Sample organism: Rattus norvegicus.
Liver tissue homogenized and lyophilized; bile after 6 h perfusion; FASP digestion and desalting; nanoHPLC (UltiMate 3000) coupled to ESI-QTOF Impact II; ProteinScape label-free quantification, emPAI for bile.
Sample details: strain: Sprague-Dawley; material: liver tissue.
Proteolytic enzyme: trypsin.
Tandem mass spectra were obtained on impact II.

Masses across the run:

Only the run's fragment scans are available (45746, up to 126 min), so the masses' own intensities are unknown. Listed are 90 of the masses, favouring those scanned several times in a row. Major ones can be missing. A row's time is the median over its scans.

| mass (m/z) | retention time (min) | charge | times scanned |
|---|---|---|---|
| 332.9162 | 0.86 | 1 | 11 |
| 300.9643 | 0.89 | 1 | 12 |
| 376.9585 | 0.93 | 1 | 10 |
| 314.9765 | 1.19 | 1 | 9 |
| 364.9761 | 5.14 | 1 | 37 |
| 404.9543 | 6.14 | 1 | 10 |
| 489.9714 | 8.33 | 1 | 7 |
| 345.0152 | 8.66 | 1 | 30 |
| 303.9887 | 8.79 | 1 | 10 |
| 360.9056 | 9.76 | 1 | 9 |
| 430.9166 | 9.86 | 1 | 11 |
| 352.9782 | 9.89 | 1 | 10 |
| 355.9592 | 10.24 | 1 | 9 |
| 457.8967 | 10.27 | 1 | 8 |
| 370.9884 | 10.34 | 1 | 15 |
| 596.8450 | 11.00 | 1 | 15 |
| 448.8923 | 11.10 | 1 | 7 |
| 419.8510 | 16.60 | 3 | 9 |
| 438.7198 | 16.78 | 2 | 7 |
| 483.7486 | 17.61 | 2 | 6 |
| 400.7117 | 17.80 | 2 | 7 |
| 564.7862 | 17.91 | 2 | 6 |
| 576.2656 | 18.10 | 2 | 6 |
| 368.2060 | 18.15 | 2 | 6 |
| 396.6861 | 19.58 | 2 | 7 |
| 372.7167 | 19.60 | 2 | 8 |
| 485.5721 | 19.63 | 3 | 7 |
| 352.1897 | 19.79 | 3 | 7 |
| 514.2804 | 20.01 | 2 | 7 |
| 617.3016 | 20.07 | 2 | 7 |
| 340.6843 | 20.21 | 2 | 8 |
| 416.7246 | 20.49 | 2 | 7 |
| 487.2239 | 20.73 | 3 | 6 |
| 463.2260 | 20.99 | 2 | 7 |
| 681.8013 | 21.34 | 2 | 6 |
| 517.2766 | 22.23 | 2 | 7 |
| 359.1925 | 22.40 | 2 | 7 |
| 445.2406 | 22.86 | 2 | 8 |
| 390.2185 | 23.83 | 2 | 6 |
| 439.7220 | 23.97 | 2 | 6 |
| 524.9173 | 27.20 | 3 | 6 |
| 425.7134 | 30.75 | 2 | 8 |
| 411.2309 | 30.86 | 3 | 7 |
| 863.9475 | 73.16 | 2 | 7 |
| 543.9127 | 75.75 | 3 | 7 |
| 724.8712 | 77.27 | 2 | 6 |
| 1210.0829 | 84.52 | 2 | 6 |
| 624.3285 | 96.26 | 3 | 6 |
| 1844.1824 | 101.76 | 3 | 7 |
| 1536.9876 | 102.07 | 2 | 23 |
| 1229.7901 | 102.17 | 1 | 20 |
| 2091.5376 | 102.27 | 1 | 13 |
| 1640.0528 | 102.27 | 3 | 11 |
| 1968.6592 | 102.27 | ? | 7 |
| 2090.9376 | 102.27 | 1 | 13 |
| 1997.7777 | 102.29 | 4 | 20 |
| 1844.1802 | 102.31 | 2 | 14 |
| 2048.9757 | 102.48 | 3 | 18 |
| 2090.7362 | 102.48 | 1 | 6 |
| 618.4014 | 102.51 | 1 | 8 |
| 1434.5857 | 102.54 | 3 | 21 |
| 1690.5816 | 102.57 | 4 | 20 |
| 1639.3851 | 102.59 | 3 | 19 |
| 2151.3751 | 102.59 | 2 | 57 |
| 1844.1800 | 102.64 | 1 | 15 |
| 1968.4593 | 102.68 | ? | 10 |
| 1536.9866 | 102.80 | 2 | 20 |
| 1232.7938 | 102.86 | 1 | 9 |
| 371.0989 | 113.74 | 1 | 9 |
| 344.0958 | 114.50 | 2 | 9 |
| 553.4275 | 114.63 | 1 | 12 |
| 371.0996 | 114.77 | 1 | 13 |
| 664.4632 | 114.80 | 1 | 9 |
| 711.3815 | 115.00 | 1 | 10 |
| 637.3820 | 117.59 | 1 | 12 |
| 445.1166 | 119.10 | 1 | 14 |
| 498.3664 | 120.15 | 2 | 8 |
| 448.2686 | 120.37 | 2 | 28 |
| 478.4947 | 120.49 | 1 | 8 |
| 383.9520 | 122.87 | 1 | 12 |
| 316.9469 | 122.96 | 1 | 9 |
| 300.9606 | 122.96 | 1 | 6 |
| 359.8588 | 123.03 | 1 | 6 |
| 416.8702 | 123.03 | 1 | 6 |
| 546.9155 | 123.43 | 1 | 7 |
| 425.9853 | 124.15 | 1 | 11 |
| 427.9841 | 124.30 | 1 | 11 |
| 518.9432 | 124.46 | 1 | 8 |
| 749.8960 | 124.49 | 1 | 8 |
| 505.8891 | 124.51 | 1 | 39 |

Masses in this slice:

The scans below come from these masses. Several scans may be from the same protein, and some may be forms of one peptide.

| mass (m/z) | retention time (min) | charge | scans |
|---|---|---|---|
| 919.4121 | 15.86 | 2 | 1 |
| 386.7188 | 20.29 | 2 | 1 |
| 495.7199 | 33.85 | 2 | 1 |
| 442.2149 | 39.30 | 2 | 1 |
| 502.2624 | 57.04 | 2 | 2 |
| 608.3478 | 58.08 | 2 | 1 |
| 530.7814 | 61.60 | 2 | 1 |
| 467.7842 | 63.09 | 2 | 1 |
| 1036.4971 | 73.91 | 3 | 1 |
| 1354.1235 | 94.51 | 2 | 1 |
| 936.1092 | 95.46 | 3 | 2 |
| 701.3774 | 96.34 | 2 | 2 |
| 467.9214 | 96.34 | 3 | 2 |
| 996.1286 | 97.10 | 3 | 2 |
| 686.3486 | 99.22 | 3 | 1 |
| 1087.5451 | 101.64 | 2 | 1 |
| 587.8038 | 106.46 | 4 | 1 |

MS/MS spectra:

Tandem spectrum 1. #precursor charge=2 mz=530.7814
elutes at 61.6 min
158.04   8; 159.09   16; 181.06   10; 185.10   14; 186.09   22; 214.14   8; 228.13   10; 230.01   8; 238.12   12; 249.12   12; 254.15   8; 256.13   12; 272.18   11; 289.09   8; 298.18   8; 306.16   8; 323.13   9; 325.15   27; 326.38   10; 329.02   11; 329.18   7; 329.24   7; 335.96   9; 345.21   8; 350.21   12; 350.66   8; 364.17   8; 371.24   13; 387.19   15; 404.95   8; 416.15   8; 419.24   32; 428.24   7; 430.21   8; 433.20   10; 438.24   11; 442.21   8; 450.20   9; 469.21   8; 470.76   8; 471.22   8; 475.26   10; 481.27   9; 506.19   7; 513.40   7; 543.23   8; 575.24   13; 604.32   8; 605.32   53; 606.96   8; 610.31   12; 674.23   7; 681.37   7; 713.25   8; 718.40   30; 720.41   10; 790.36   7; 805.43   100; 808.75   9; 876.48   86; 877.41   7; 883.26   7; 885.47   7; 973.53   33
Best match: SPASIWLMR
P(correct): 99%
From: UDP-glucuronosyltransferase 1A1 (Ugt1a1, Q64550)
Assignments:
m/z 228.13: a3+
m/z 238.12: b3-H2O+
m/z 256.13: b3+
m/z 306.16: y2+
m/z 325.15: b4-H2O+
m/z 419.24: y3+
m/z 438.24: b5-H2O+
m/z 605.32: y4+
m/z 718.40: y5+
m/z 805.43: y6+
m/z 876.48: y7+
m/z 973.53: y8+

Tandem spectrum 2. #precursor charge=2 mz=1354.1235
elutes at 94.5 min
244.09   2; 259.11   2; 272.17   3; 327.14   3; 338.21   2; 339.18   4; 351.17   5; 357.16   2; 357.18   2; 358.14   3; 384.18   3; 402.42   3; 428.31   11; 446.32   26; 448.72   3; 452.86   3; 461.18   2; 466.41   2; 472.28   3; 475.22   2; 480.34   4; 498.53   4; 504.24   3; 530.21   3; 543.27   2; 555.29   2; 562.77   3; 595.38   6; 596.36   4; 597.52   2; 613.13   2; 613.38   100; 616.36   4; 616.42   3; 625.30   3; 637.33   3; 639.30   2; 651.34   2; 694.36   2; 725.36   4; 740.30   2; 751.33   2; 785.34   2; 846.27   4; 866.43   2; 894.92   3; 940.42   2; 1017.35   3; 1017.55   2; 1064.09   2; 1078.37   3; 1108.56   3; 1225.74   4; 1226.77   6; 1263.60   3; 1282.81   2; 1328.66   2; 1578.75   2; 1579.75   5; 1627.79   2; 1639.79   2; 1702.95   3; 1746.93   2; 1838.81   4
Best match: QDIIWSQEEPQNMGPWSFVYPR
P(correct): 40%
From: 2-oxoadipate dehydrogenase complex component E1 (Dhtkd1, Q4KLP0), if the peptide is right
Assignments:
m/z 244.09: b2+
m/z 272.17: y2+
m/z 357.18: b3+
m/z 639.30: b5-NH3+
m/z 725.36: b6-H2O+
m/z 1108.56: y9+
m/z 1578.75: y13+

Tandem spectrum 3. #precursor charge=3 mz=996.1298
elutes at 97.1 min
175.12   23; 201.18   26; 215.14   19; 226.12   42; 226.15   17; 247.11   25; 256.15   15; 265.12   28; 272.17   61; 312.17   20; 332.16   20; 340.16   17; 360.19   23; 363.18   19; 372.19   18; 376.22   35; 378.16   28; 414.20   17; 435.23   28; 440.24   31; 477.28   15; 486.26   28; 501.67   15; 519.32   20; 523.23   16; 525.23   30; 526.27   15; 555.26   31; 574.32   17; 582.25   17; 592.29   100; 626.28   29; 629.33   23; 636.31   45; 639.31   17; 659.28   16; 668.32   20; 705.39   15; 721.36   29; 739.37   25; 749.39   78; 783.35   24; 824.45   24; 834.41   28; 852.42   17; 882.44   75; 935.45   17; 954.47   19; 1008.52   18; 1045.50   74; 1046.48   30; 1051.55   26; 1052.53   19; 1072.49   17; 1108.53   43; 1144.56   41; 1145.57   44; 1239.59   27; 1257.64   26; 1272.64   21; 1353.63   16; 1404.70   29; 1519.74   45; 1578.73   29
Best match: [Carbamyl]-HVQDIIWSQEEPQNMGPWSFVYPR
P(correct): 40%
From: 2-oxoadipate dehydrogenase complex component E1 (Dhtkd1, Q4KLP0), if the peptide is right
Assignments:
m/z 175.12: y1+
m/z 272.17: y2+
m/z 340.16: PQN internal
m/z 360.19: VYP internal
m/z 435.23: y3+
m/z 523.23: b4+
m/z 526.27: y8++
m/z 636.31: b5+
m/z 668.32: y11-H2O++
m/z 749.39: b6+
m/z 935.45: b7+
m/z 954.47: y7+
m/z 1051.55: y8+
m/z 1108.53: y9+
m/z 1239.59: y10+
m/z 1353.63: y11+
m/z 1578.73: y13+

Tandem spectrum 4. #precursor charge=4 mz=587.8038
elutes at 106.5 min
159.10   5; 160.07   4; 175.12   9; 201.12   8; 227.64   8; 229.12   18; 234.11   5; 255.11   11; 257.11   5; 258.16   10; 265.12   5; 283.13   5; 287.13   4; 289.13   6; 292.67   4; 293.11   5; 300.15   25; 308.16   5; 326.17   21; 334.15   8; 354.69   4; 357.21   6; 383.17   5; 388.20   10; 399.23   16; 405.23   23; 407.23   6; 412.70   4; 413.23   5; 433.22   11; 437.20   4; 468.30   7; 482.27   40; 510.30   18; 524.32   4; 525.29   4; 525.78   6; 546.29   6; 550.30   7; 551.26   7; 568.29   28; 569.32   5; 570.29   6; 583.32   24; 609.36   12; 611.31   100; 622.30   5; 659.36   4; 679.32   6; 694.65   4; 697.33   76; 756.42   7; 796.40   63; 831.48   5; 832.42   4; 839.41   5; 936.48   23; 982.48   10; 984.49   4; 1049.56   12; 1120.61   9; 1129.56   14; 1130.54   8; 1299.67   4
Best match: DRPIEPLDLAVFWVEYVMR
P(correct): 99%
From: UDP-glucuronosyltransferase 1A1 (Ugt1a1, Q64550) (or a close relative)
Assignments:
m/z 175.12: y1+
m/z 255.11: b2-NH3+
m/z 289.13: y2-NH3+
m/z 300.15: DLA internal
m/z 326.17: PLD internal
m/z 334.15: FW internal
m/z 354.69: b6++
m/z 388.20: y3-NH3+
m/z 399.23: DLAV internal
m/z 405.23: y3+
m/z 482.27: b4+
m/z 525.29: b9++
m/z 551.26: y4-NH3+
m/z 568.29: y4+
m/z 583.32: a5+
m/z 609.36: PLDLAV internal
m/z 611.31: b5+
m/z 679.32: y5-H2O+
m/z 697.33: y5+
m/z 796.40: y6+
m/z 936.48: b8+
m/z 982.48: y7+
m/z 1049.56: b9+
m/z 1120.61: b10+
m/z 1129.56: y8+
m/z 1299.67: y10+

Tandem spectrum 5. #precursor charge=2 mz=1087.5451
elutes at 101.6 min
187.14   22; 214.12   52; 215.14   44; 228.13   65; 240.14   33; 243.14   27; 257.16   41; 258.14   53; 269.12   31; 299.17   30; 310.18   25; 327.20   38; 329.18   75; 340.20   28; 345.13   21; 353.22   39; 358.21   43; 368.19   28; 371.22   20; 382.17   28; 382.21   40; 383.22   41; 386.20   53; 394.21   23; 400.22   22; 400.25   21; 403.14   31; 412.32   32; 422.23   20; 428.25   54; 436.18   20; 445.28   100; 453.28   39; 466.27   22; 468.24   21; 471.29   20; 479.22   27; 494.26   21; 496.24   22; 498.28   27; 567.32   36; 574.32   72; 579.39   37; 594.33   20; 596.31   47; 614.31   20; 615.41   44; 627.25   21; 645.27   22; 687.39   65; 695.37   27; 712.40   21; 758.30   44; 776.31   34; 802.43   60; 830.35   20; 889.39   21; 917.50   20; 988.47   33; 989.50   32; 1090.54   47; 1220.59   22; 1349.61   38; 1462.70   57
Best match: GAGVTLNVLEMTADDLENALK
P(correct): 90%
From: UDP-glucuronosyltransferase 1A1 (Ugt1a1, Q64550) (or a close relative)
Assignments:
m/z 240.14: GVT-H2O internal
m/z 258.14: GVT internal
m/z 327.20: LNV internal
m/z 329.18: TLN internal
m/z 358.21: a5+
m/z 368.19: b5-H2O+
m/z 386.20: b5+
m/z 428.25: y4-NH3+
m/z 445.28: y4+
m/z 574.32: y5+
m/z 596.31: b7-NH3+
m/z 687.39: y6+
m/z 695.37: b8-NH3+
m/z 712.40: b8+
m/z 802.43: y7+
m/z 1220.59: y11+
m/z 1349.61: y12+
m/z 1462.70: y13+

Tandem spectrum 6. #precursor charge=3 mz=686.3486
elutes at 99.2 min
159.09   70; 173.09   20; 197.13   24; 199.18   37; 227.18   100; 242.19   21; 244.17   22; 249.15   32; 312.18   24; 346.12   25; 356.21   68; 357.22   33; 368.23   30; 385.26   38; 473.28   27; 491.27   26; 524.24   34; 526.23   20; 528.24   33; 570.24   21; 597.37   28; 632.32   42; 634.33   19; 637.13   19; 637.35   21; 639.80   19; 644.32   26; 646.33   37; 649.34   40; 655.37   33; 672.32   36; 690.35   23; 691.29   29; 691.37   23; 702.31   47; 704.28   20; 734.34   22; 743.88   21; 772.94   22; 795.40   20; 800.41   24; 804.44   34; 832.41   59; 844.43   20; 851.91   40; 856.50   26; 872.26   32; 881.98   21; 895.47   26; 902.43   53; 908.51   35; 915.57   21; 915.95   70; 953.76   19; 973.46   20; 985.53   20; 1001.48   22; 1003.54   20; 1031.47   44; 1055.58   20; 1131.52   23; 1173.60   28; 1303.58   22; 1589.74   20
Best match: LLELSEELVEAWWFHR
P(correct): 85%
From: Protein disulfide isomerase Creld1 (Creld1, Q4V7F2)
Assignments:
m/z 159.09: imm(W)
m/z 199.18: a2+
m/z 227.18: b2+
m/z 312.18: y2+
m/z 346.12: SEE internal
m/z 902.43: y6+
m/z 915.95: y14++
m/z 1031.47: y7+

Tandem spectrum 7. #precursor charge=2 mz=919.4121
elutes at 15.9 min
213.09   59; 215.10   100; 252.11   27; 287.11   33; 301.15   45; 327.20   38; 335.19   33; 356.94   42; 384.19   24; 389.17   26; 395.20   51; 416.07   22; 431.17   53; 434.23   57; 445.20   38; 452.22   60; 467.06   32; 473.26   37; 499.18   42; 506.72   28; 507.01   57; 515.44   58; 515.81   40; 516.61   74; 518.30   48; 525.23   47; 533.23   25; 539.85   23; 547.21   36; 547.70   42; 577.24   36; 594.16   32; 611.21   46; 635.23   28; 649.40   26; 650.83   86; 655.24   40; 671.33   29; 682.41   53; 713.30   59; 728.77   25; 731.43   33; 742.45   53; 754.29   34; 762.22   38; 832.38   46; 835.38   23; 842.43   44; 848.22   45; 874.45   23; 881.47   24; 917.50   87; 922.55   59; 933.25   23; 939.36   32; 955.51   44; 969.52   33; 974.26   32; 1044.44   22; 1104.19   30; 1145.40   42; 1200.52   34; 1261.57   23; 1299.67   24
Best match: TSGTETPSANGEAGGGESTK
P(correct): 60%
From: DnaJ (Hsp40) homolog, subfamily B, member 12 (Dnajb12, Q5FVC4), if the peptide is right
Assignments:
m/z 335.19: y3+
m/z 577.24: b6+
m/z 832.38: b9+
m/z 835.38: y9+
m/z 1261.57: y14+

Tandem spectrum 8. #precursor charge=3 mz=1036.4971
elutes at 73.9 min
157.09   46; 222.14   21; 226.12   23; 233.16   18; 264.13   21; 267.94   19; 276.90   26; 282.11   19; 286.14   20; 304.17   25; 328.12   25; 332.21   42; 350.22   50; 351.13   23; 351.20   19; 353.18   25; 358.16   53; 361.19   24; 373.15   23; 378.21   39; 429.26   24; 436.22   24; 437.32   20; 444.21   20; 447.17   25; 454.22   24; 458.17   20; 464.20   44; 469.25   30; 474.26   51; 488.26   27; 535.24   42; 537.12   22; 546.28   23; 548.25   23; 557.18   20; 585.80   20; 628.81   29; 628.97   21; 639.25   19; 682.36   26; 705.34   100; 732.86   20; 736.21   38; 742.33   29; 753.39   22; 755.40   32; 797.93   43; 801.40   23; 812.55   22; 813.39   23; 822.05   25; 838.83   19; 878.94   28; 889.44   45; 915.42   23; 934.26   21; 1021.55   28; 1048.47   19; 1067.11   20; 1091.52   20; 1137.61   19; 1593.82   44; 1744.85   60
Best match: VLHIPQEATFENTLYFNSNPSPGTSDTK
P(correct): 60%
From: Macrophage mannose receptor 1 (Mrc1, D3ZD31), if the peptide is right
Assignments:
m/z 332.21: b3-H2O+
m/z 350.22: b3+
m/z 353.18: y7++
m/z 705.34: y7+
m/z 878.94: b15++
m/z 889.44: y9+
m/z 1593.82: b14+

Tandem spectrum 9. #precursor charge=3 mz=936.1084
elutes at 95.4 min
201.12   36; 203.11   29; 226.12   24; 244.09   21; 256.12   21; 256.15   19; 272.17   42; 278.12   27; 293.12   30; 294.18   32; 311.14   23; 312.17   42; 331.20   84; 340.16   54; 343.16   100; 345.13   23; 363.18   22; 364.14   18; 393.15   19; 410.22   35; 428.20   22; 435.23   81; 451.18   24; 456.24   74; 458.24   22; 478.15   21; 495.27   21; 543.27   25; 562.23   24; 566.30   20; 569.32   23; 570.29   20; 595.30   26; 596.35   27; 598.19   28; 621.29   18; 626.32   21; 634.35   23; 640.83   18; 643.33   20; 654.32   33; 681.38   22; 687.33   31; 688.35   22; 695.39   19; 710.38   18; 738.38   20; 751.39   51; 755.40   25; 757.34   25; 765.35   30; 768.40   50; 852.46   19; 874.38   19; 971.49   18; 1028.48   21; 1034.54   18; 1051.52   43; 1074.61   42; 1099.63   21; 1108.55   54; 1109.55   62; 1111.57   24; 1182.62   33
Best match: VQDIIWSQEEPQNMGPWSFVYPR
P(correct): 90%
From: 2-oxoadipate dehydrogenase complex component E1 (Dhtkd1, Q4KLP0)
Assignments:
m/z 272.17: y2+
m/z 340.16: PQN internal
m/z 343.16: b3+
m/z 435.23: y3+
m/z 456.24: b4+
m/z 569.32: b5+
m/z 681.38: y5+
m/z 738.38: b6-NH3+
m/z 751.39: y6-NH3+
m/z 755.40: b6+
m/z 768.40: y6+
m/z 1051.52: y8+
m/z 1108.55: y9+
m/z 1109.55: y9+ isotope

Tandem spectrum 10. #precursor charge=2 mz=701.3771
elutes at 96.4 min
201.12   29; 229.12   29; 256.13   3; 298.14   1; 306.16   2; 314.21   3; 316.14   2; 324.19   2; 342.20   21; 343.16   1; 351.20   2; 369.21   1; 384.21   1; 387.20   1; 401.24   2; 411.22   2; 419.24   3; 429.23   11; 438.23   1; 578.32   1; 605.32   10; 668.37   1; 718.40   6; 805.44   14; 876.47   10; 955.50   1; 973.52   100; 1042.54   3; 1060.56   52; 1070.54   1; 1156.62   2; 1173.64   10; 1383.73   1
Against scan 1, this peptide measures about 341.19 Da heavier. Recurring here: scan 1's y2+, y3+, y4+, y5+, y6+, y7+ and y8+.
Best match: DLLSPASIWLMR
P(correct): 99%
From: UDP-glucuronosyltransferase 1A1 (Ugt1a1, Q64550)
Assignments:
m/z 201.12: a2+
m/z 229.12: b2+
m/z 256.13: SPA internal
m/z 306.16: y2+
m/z 314.21: a3+
m/z 324.19: b3-H2O+
m/z 342.20: b3+
m/z 387.20: SIW internal
m/z 401.24: a4+
m/z 411.22: b4-H2O+
m/z 419.24: y3+
m/z 429.23: b4+
m/z 578.32: y10-H2O++
m/z 605.32: y4+
m/z 668.37: PASIWL internal
m/z 718.40: y5+
m/z 805.44: y6+
m/z 876.47: y7+
m/z 973.52: y8+
m/z 1042.54: y9-H2O+
m/z 1060.56: y9+
m/z 1156.62: y10-NH3+
m/z 1173.64: y10+

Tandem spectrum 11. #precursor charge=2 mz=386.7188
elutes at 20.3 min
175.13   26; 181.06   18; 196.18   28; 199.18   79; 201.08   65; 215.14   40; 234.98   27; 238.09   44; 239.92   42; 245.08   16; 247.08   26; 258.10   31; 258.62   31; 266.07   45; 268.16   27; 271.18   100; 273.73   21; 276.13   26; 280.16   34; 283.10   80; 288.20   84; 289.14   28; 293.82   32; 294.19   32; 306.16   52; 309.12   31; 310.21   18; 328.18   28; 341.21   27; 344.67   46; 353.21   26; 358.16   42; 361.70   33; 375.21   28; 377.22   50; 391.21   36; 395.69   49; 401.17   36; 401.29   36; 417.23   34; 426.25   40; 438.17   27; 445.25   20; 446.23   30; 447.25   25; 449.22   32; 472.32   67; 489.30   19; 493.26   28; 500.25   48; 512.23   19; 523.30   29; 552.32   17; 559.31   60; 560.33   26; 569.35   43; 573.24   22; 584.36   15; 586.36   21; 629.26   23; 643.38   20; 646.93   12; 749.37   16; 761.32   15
Best match: EGNIAIR
P(correct): 40%
Not ruled out: EGNALLR, probability 30%
The evidence is split between these peptides.
Assignments (best match):
m/z 271.18: y2-NH3+
m/z 283.10: b3-H2O+
m/z 288.20: y2+
m/z 472.32: y4+
m/z 569.35: y5-NH3+
m/z 586.36: y5+
m/z 643.38: y6+

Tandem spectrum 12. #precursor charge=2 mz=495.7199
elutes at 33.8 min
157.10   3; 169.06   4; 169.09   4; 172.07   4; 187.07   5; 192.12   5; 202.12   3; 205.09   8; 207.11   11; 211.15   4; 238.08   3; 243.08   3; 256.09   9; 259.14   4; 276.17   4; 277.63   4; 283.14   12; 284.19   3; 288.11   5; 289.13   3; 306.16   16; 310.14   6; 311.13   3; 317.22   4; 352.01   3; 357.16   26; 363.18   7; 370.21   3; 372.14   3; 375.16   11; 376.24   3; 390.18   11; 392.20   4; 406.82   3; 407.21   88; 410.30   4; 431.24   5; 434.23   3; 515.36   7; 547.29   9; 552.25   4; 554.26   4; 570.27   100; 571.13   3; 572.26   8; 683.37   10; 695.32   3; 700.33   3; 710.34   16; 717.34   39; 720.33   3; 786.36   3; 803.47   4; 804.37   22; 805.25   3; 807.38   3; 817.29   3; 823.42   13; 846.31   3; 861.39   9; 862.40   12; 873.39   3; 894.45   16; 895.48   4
Best match: EGSFYTMR
P(correct): 99%
From: UDP-glucuronosyltransferase 1A1 (Ugt1a1, Q64550)
Assignments:
m/z 169.06: b2-H2O+
m/z 187.07: b2+
m/z 256.09: b3-H2O+
m/z 289.13: y2-NH3+
m/z 306.16: y2+
m/z 390.18: y3-NH3+
m/z 407.21: y3+
m/z 570.27: y4+
m/z 717.34: y5+
m/z 786.36: y6-H2O+
m/z 804.37: y6+
m/z 861.39: y7+

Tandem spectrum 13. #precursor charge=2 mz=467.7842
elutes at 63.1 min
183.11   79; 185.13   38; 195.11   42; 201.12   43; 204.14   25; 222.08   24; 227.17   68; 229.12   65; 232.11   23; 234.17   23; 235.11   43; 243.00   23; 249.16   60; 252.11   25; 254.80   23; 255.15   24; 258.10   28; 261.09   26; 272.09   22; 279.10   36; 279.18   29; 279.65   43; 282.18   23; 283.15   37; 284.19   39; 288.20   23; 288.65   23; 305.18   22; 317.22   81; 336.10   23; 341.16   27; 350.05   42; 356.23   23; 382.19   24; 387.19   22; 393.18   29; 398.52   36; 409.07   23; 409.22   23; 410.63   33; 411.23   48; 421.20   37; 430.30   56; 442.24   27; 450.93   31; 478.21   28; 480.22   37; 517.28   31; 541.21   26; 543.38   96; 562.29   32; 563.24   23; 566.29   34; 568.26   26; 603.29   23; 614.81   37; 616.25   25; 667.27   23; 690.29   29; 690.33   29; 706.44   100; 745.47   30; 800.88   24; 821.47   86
Best match: LDYILGLK
P(correct): 99%
From: Small ribosomal subunit protein uS4 (Rps9, P29314)
Assignments:
m/z 229.12: b2+
m/z 317.22: y3+
m/z 430.30: y4+
m/z 543.38: y5+
m/z 706.44: y6+
m/z 821.47: y7+

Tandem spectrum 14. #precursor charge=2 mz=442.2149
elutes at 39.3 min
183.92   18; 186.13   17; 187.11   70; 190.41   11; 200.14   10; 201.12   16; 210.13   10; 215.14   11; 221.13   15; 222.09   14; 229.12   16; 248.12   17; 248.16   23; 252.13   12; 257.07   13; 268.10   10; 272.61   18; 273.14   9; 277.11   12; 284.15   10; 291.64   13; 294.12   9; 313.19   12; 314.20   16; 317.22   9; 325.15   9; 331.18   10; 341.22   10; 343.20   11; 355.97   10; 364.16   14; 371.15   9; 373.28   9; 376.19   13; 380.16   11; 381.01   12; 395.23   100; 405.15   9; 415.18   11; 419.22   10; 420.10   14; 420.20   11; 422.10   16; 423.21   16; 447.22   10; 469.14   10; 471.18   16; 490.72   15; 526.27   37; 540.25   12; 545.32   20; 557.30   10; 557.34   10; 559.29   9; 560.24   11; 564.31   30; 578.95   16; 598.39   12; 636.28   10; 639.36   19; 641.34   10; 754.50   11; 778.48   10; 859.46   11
Best match: EDLMFTK
P(correct): 98%
From: Ac2-233 (Igtp, Q7TPJ1)
Assignments:
m/z 248.16: y2+
m/z 380.16: MFT internal
m/z 395.23: y3+
m/z 471.18: b4-H2O+
m/z 526.27: y4+
m/z 636.28: b5+
m/z 639.36: y5+

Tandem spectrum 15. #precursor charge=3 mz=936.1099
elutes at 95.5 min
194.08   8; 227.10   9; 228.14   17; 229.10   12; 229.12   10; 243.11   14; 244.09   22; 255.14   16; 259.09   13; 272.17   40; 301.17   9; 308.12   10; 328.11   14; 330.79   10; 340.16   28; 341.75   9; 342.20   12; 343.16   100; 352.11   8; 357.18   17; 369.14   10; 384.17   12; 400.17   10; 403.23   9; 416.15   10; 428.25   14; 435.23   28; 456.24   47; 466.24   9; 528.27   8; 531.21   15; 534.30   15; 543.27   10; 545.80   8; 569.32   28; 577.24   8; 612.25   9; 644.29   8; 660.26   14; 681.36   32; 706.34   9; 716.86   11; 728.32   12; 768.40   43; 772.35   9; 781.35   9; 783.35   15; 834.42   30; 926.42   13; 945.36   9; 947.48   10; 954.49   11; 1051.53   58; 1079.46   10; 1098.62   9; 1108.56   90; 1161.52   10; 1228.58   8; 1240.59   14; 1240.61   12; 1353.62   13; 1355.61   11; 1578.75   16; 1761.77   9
Same precursor as scan 9 and at about the same time. Recurring here: that scan's b3+, b4+, b5+, y2+, y3+, y6+, y8+ and y9+.
Best match: VQDIIWSQEEPQNMGPWSFVYPR
P(correct): 99%
From: 2-oxoadipate dehydrogenase complex component E1 (Dhtkd1, Q4KLP0)
Assignments:
m/z 227.10: EP internal
m/z 229.12: DI internal
m/z 244.09: QD internal
m/z 255.14: y2-NH3+
m/z 259.09: EE internal
m/z 272.17: y2+
m/z 340.16: PQN internal
m/z 342.20: DII internal
m/z 343.16: b3+
m/z 357.18: QDI internal
m/z 435.23: y3+
m/z 456.24: b4+
m/z 528.27: DIIW internal
m/z 534.30: y4+
m/z 569.32: b5+
m/z 681.36: y5+
m/z 768.40: y6+
m/z 781.35: y13-NH3++
m/z 954.49: y7+
m/z 1051.53: y8+
m/z 1108.56: y9+
m/z 1228.58: b10+
m/z 1353.62: y11+
m/z 1578.75: y13+

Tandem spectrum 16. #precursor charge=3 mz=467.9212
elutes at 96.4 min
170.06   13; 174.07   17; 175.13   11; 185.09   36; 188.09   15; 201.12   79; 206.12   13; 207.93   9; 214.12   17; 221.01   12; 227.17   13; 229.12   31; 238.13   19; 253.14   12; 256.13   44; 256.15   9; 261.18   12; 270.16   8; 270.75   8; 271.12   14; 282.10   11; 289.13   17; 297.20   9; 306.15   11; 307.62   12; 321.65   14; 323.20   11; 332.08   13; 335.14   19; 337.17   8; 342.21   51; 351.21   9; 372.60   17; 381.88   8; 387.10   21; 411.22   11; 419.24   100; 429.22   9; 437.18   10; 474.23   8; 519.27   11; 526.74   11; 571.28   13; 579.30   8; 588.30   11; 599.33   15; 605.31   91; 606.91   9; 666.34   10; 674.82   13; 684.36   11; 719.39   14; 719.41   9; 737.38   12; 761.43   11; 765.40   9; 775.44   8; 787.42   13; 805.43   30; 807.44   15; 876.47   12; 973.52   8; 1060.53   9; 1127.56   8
The same neutral mass as scan 10, in a different charge state and at about the same time. Recurring here: that scan's b2+, b3+, y3+, y4+, y6+, y7+ and y8+.
Best match: DLLSPASIWLMR
P(correct): 99%
From: UDP-glucuronosyltransferase 1A1 (Ugt1a1, Q64550)
Assignments:
m/z 201.12: a2+
m/z 227.17: LL internal
m/z 229.12: b2+
m/z 256.13: SPA internal
m/z 289.13: y2-NH3+
m/z 342.21: b3+
m/z 411.22: b4-H2O+
m/z 419.24: y3+
m/z 588.30: y4-NH3+
m/z 605.31: y4+
m/z 666.34: b7-H2O+
m/z 684.36: b7+
m/z 787.42: y6-H2O+
m/z 805.43: y6+
m/z 876.47: y7+
m/z 973.52: y8+

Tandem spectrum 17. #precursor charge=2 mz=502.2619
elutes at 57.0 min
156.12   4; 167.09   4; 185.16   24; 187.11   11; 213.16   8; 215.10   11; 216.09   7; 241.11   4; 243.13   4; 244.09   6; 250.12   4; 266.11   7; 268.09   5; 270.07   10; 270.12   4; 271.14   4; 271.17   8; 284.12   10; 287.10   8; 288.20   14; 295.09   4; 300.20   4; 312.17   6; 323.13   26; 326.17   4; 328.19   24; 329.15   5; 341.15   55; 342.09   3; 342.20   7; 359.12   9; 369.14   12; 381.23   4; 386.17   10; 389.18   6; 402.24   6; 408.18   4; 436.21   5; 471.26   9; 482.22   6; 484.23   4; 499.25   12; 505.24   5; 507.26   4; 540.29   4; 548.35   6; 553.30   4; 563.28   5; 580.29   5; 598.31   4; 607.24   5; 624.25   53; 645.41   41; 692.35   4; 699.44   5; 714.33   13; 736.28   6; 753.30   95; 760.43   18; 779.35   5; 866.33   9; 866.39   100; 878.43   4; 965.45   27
Best match: DQDPFLLR
P(correct): 50%
From: UDP-glucuronosyltransferase 1A1 (Ugt1a1, Q64550), if the peptide is right
Assignments:
m/z 244.09: b2+
m/z 271.17: y2-NH3+
m/z 288.20: y2+
m/z 342.09: b3-NH3+
m/z 359.12: b3+
m/z 548.35: y4+
m/z 645.41: y5+
m/z 760.43: y6+

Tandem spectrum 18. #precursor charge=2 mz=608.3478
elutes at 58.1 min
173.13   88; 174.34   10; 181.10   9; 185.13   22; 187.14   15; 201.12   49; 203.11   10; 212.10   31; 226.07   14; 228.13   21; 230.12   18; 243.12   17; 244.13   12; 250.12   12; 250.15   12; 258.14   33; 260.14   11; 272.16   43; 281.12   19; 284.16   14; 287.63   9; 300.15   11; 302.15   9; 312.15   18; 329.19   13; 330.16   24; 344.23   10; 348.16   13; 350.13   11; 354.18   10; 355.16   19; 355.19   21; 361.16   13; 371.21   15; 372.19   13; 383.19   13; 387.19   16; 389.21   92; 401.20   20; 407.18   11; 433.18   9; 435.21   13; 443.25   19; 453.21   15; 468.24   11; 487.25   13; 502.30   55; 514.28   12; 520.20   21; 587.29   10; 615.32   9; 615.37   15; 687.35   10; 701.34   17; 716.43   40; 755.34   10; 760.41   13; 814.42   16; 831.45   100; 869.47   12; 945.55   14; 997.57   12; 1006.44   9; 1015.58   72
Best match: VTALIESLNQK
P(correct): 95%
From: DnaJ (Hsp40) homolog, subfamily B, member 12 (Dnajb12, Q5FVC4)
Assignments:
m/z 173.13: a2+
m/z 185.13: AL internal
m/z 201.12: b2+
m/z 258.14: y2-NH3+
m/z 272.16: b3+
m/z 312.15: IES-H2O internal
m/z 330.16: IES internal
m/z 372.19: y3-NH3+
m/z 389.21: y3+
m/z 443.25: LIES internal
m/z 502.30: y4+
m/z 701.34: y6-NH3+
m/z 814.42: y7-NH3+
m/z 831.45: y7+
m/z 997.57: y9-H2O+
m/z 1015.58: y9+

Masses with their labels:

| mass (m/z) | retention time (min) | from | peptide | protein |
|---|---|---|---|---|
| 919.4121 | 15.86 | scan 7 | TSGTETPSANGEAGGGESTK (uncertain) | Dnajb12, if the peptide is right |
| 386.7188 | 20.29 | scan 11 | EGNIAIR (only a guess) | - |
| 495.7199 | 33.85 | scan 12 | EGSFYTMR | Ugt1a1 |
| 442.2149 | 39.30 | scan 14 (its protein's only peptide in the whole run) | EDLMFTK | Igtp (rests on one peptide) |
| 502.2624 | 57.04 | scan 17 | DQDPFLLR (uncertain) | Ugt1a1, if the peptide is right |
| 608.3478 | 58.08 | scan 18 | VTALIESLNQK | Dnajb12 |
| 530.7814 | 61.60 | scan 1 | SPASIWLMR | Ugt1a1 |
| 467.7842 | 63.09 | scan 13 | LDYILGLK | Rps9 |
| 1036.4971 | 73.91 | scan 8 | VLHIPQEATFENTLYFNSNPSPGTSDTK (uncertain) | Mrc1, if the peptide is right |
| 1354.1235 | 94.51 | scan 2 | QDIIWSQEEPQNMGPWSFVYPR (only a guess) | Dhtkd1, if the peptide is right |
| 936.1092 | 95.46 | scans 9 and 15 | VQDIIWSQEEPQNMGPWSFVYPR | Dhtkd1 |
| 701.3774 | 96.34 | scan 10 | DLLSPASIWLMR | Ugt1a1 |
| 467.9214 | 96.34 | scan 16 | DLLSPASIWLMR | Ugt1a1 |
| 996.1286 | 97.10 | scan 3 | [Carbamyl]-HVQDIIWSQEEPQNMGPWSFVYPR (only a guess) | Dhtkd1, if the peptide is right |
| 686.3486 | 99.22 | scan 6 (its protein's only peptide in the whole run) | LLELSEELVEAWWFHR | Creld1 (rests on one peptide) |
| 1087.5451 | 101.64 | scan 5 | GAGVTLNVLEMTADDLENALK | Ugt1a1 (or a close relative) |
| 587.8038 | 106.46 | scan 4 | DRPIEPLDLAVFWVEYVMR | Ugt1a1 (or a close relative) |

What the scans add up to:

- Scans 1, 4, 5, 10, 12 and 16: 5 peptides of UDP-glucuronosyltransferase 1A1 (Ugt1a1, Q64550). These scans cover residues 72-79, 248-259, 410-430 and 451-469 of its 535 residues. 2 of the peptides could also come from a close relative. Scan 17 may belong here too.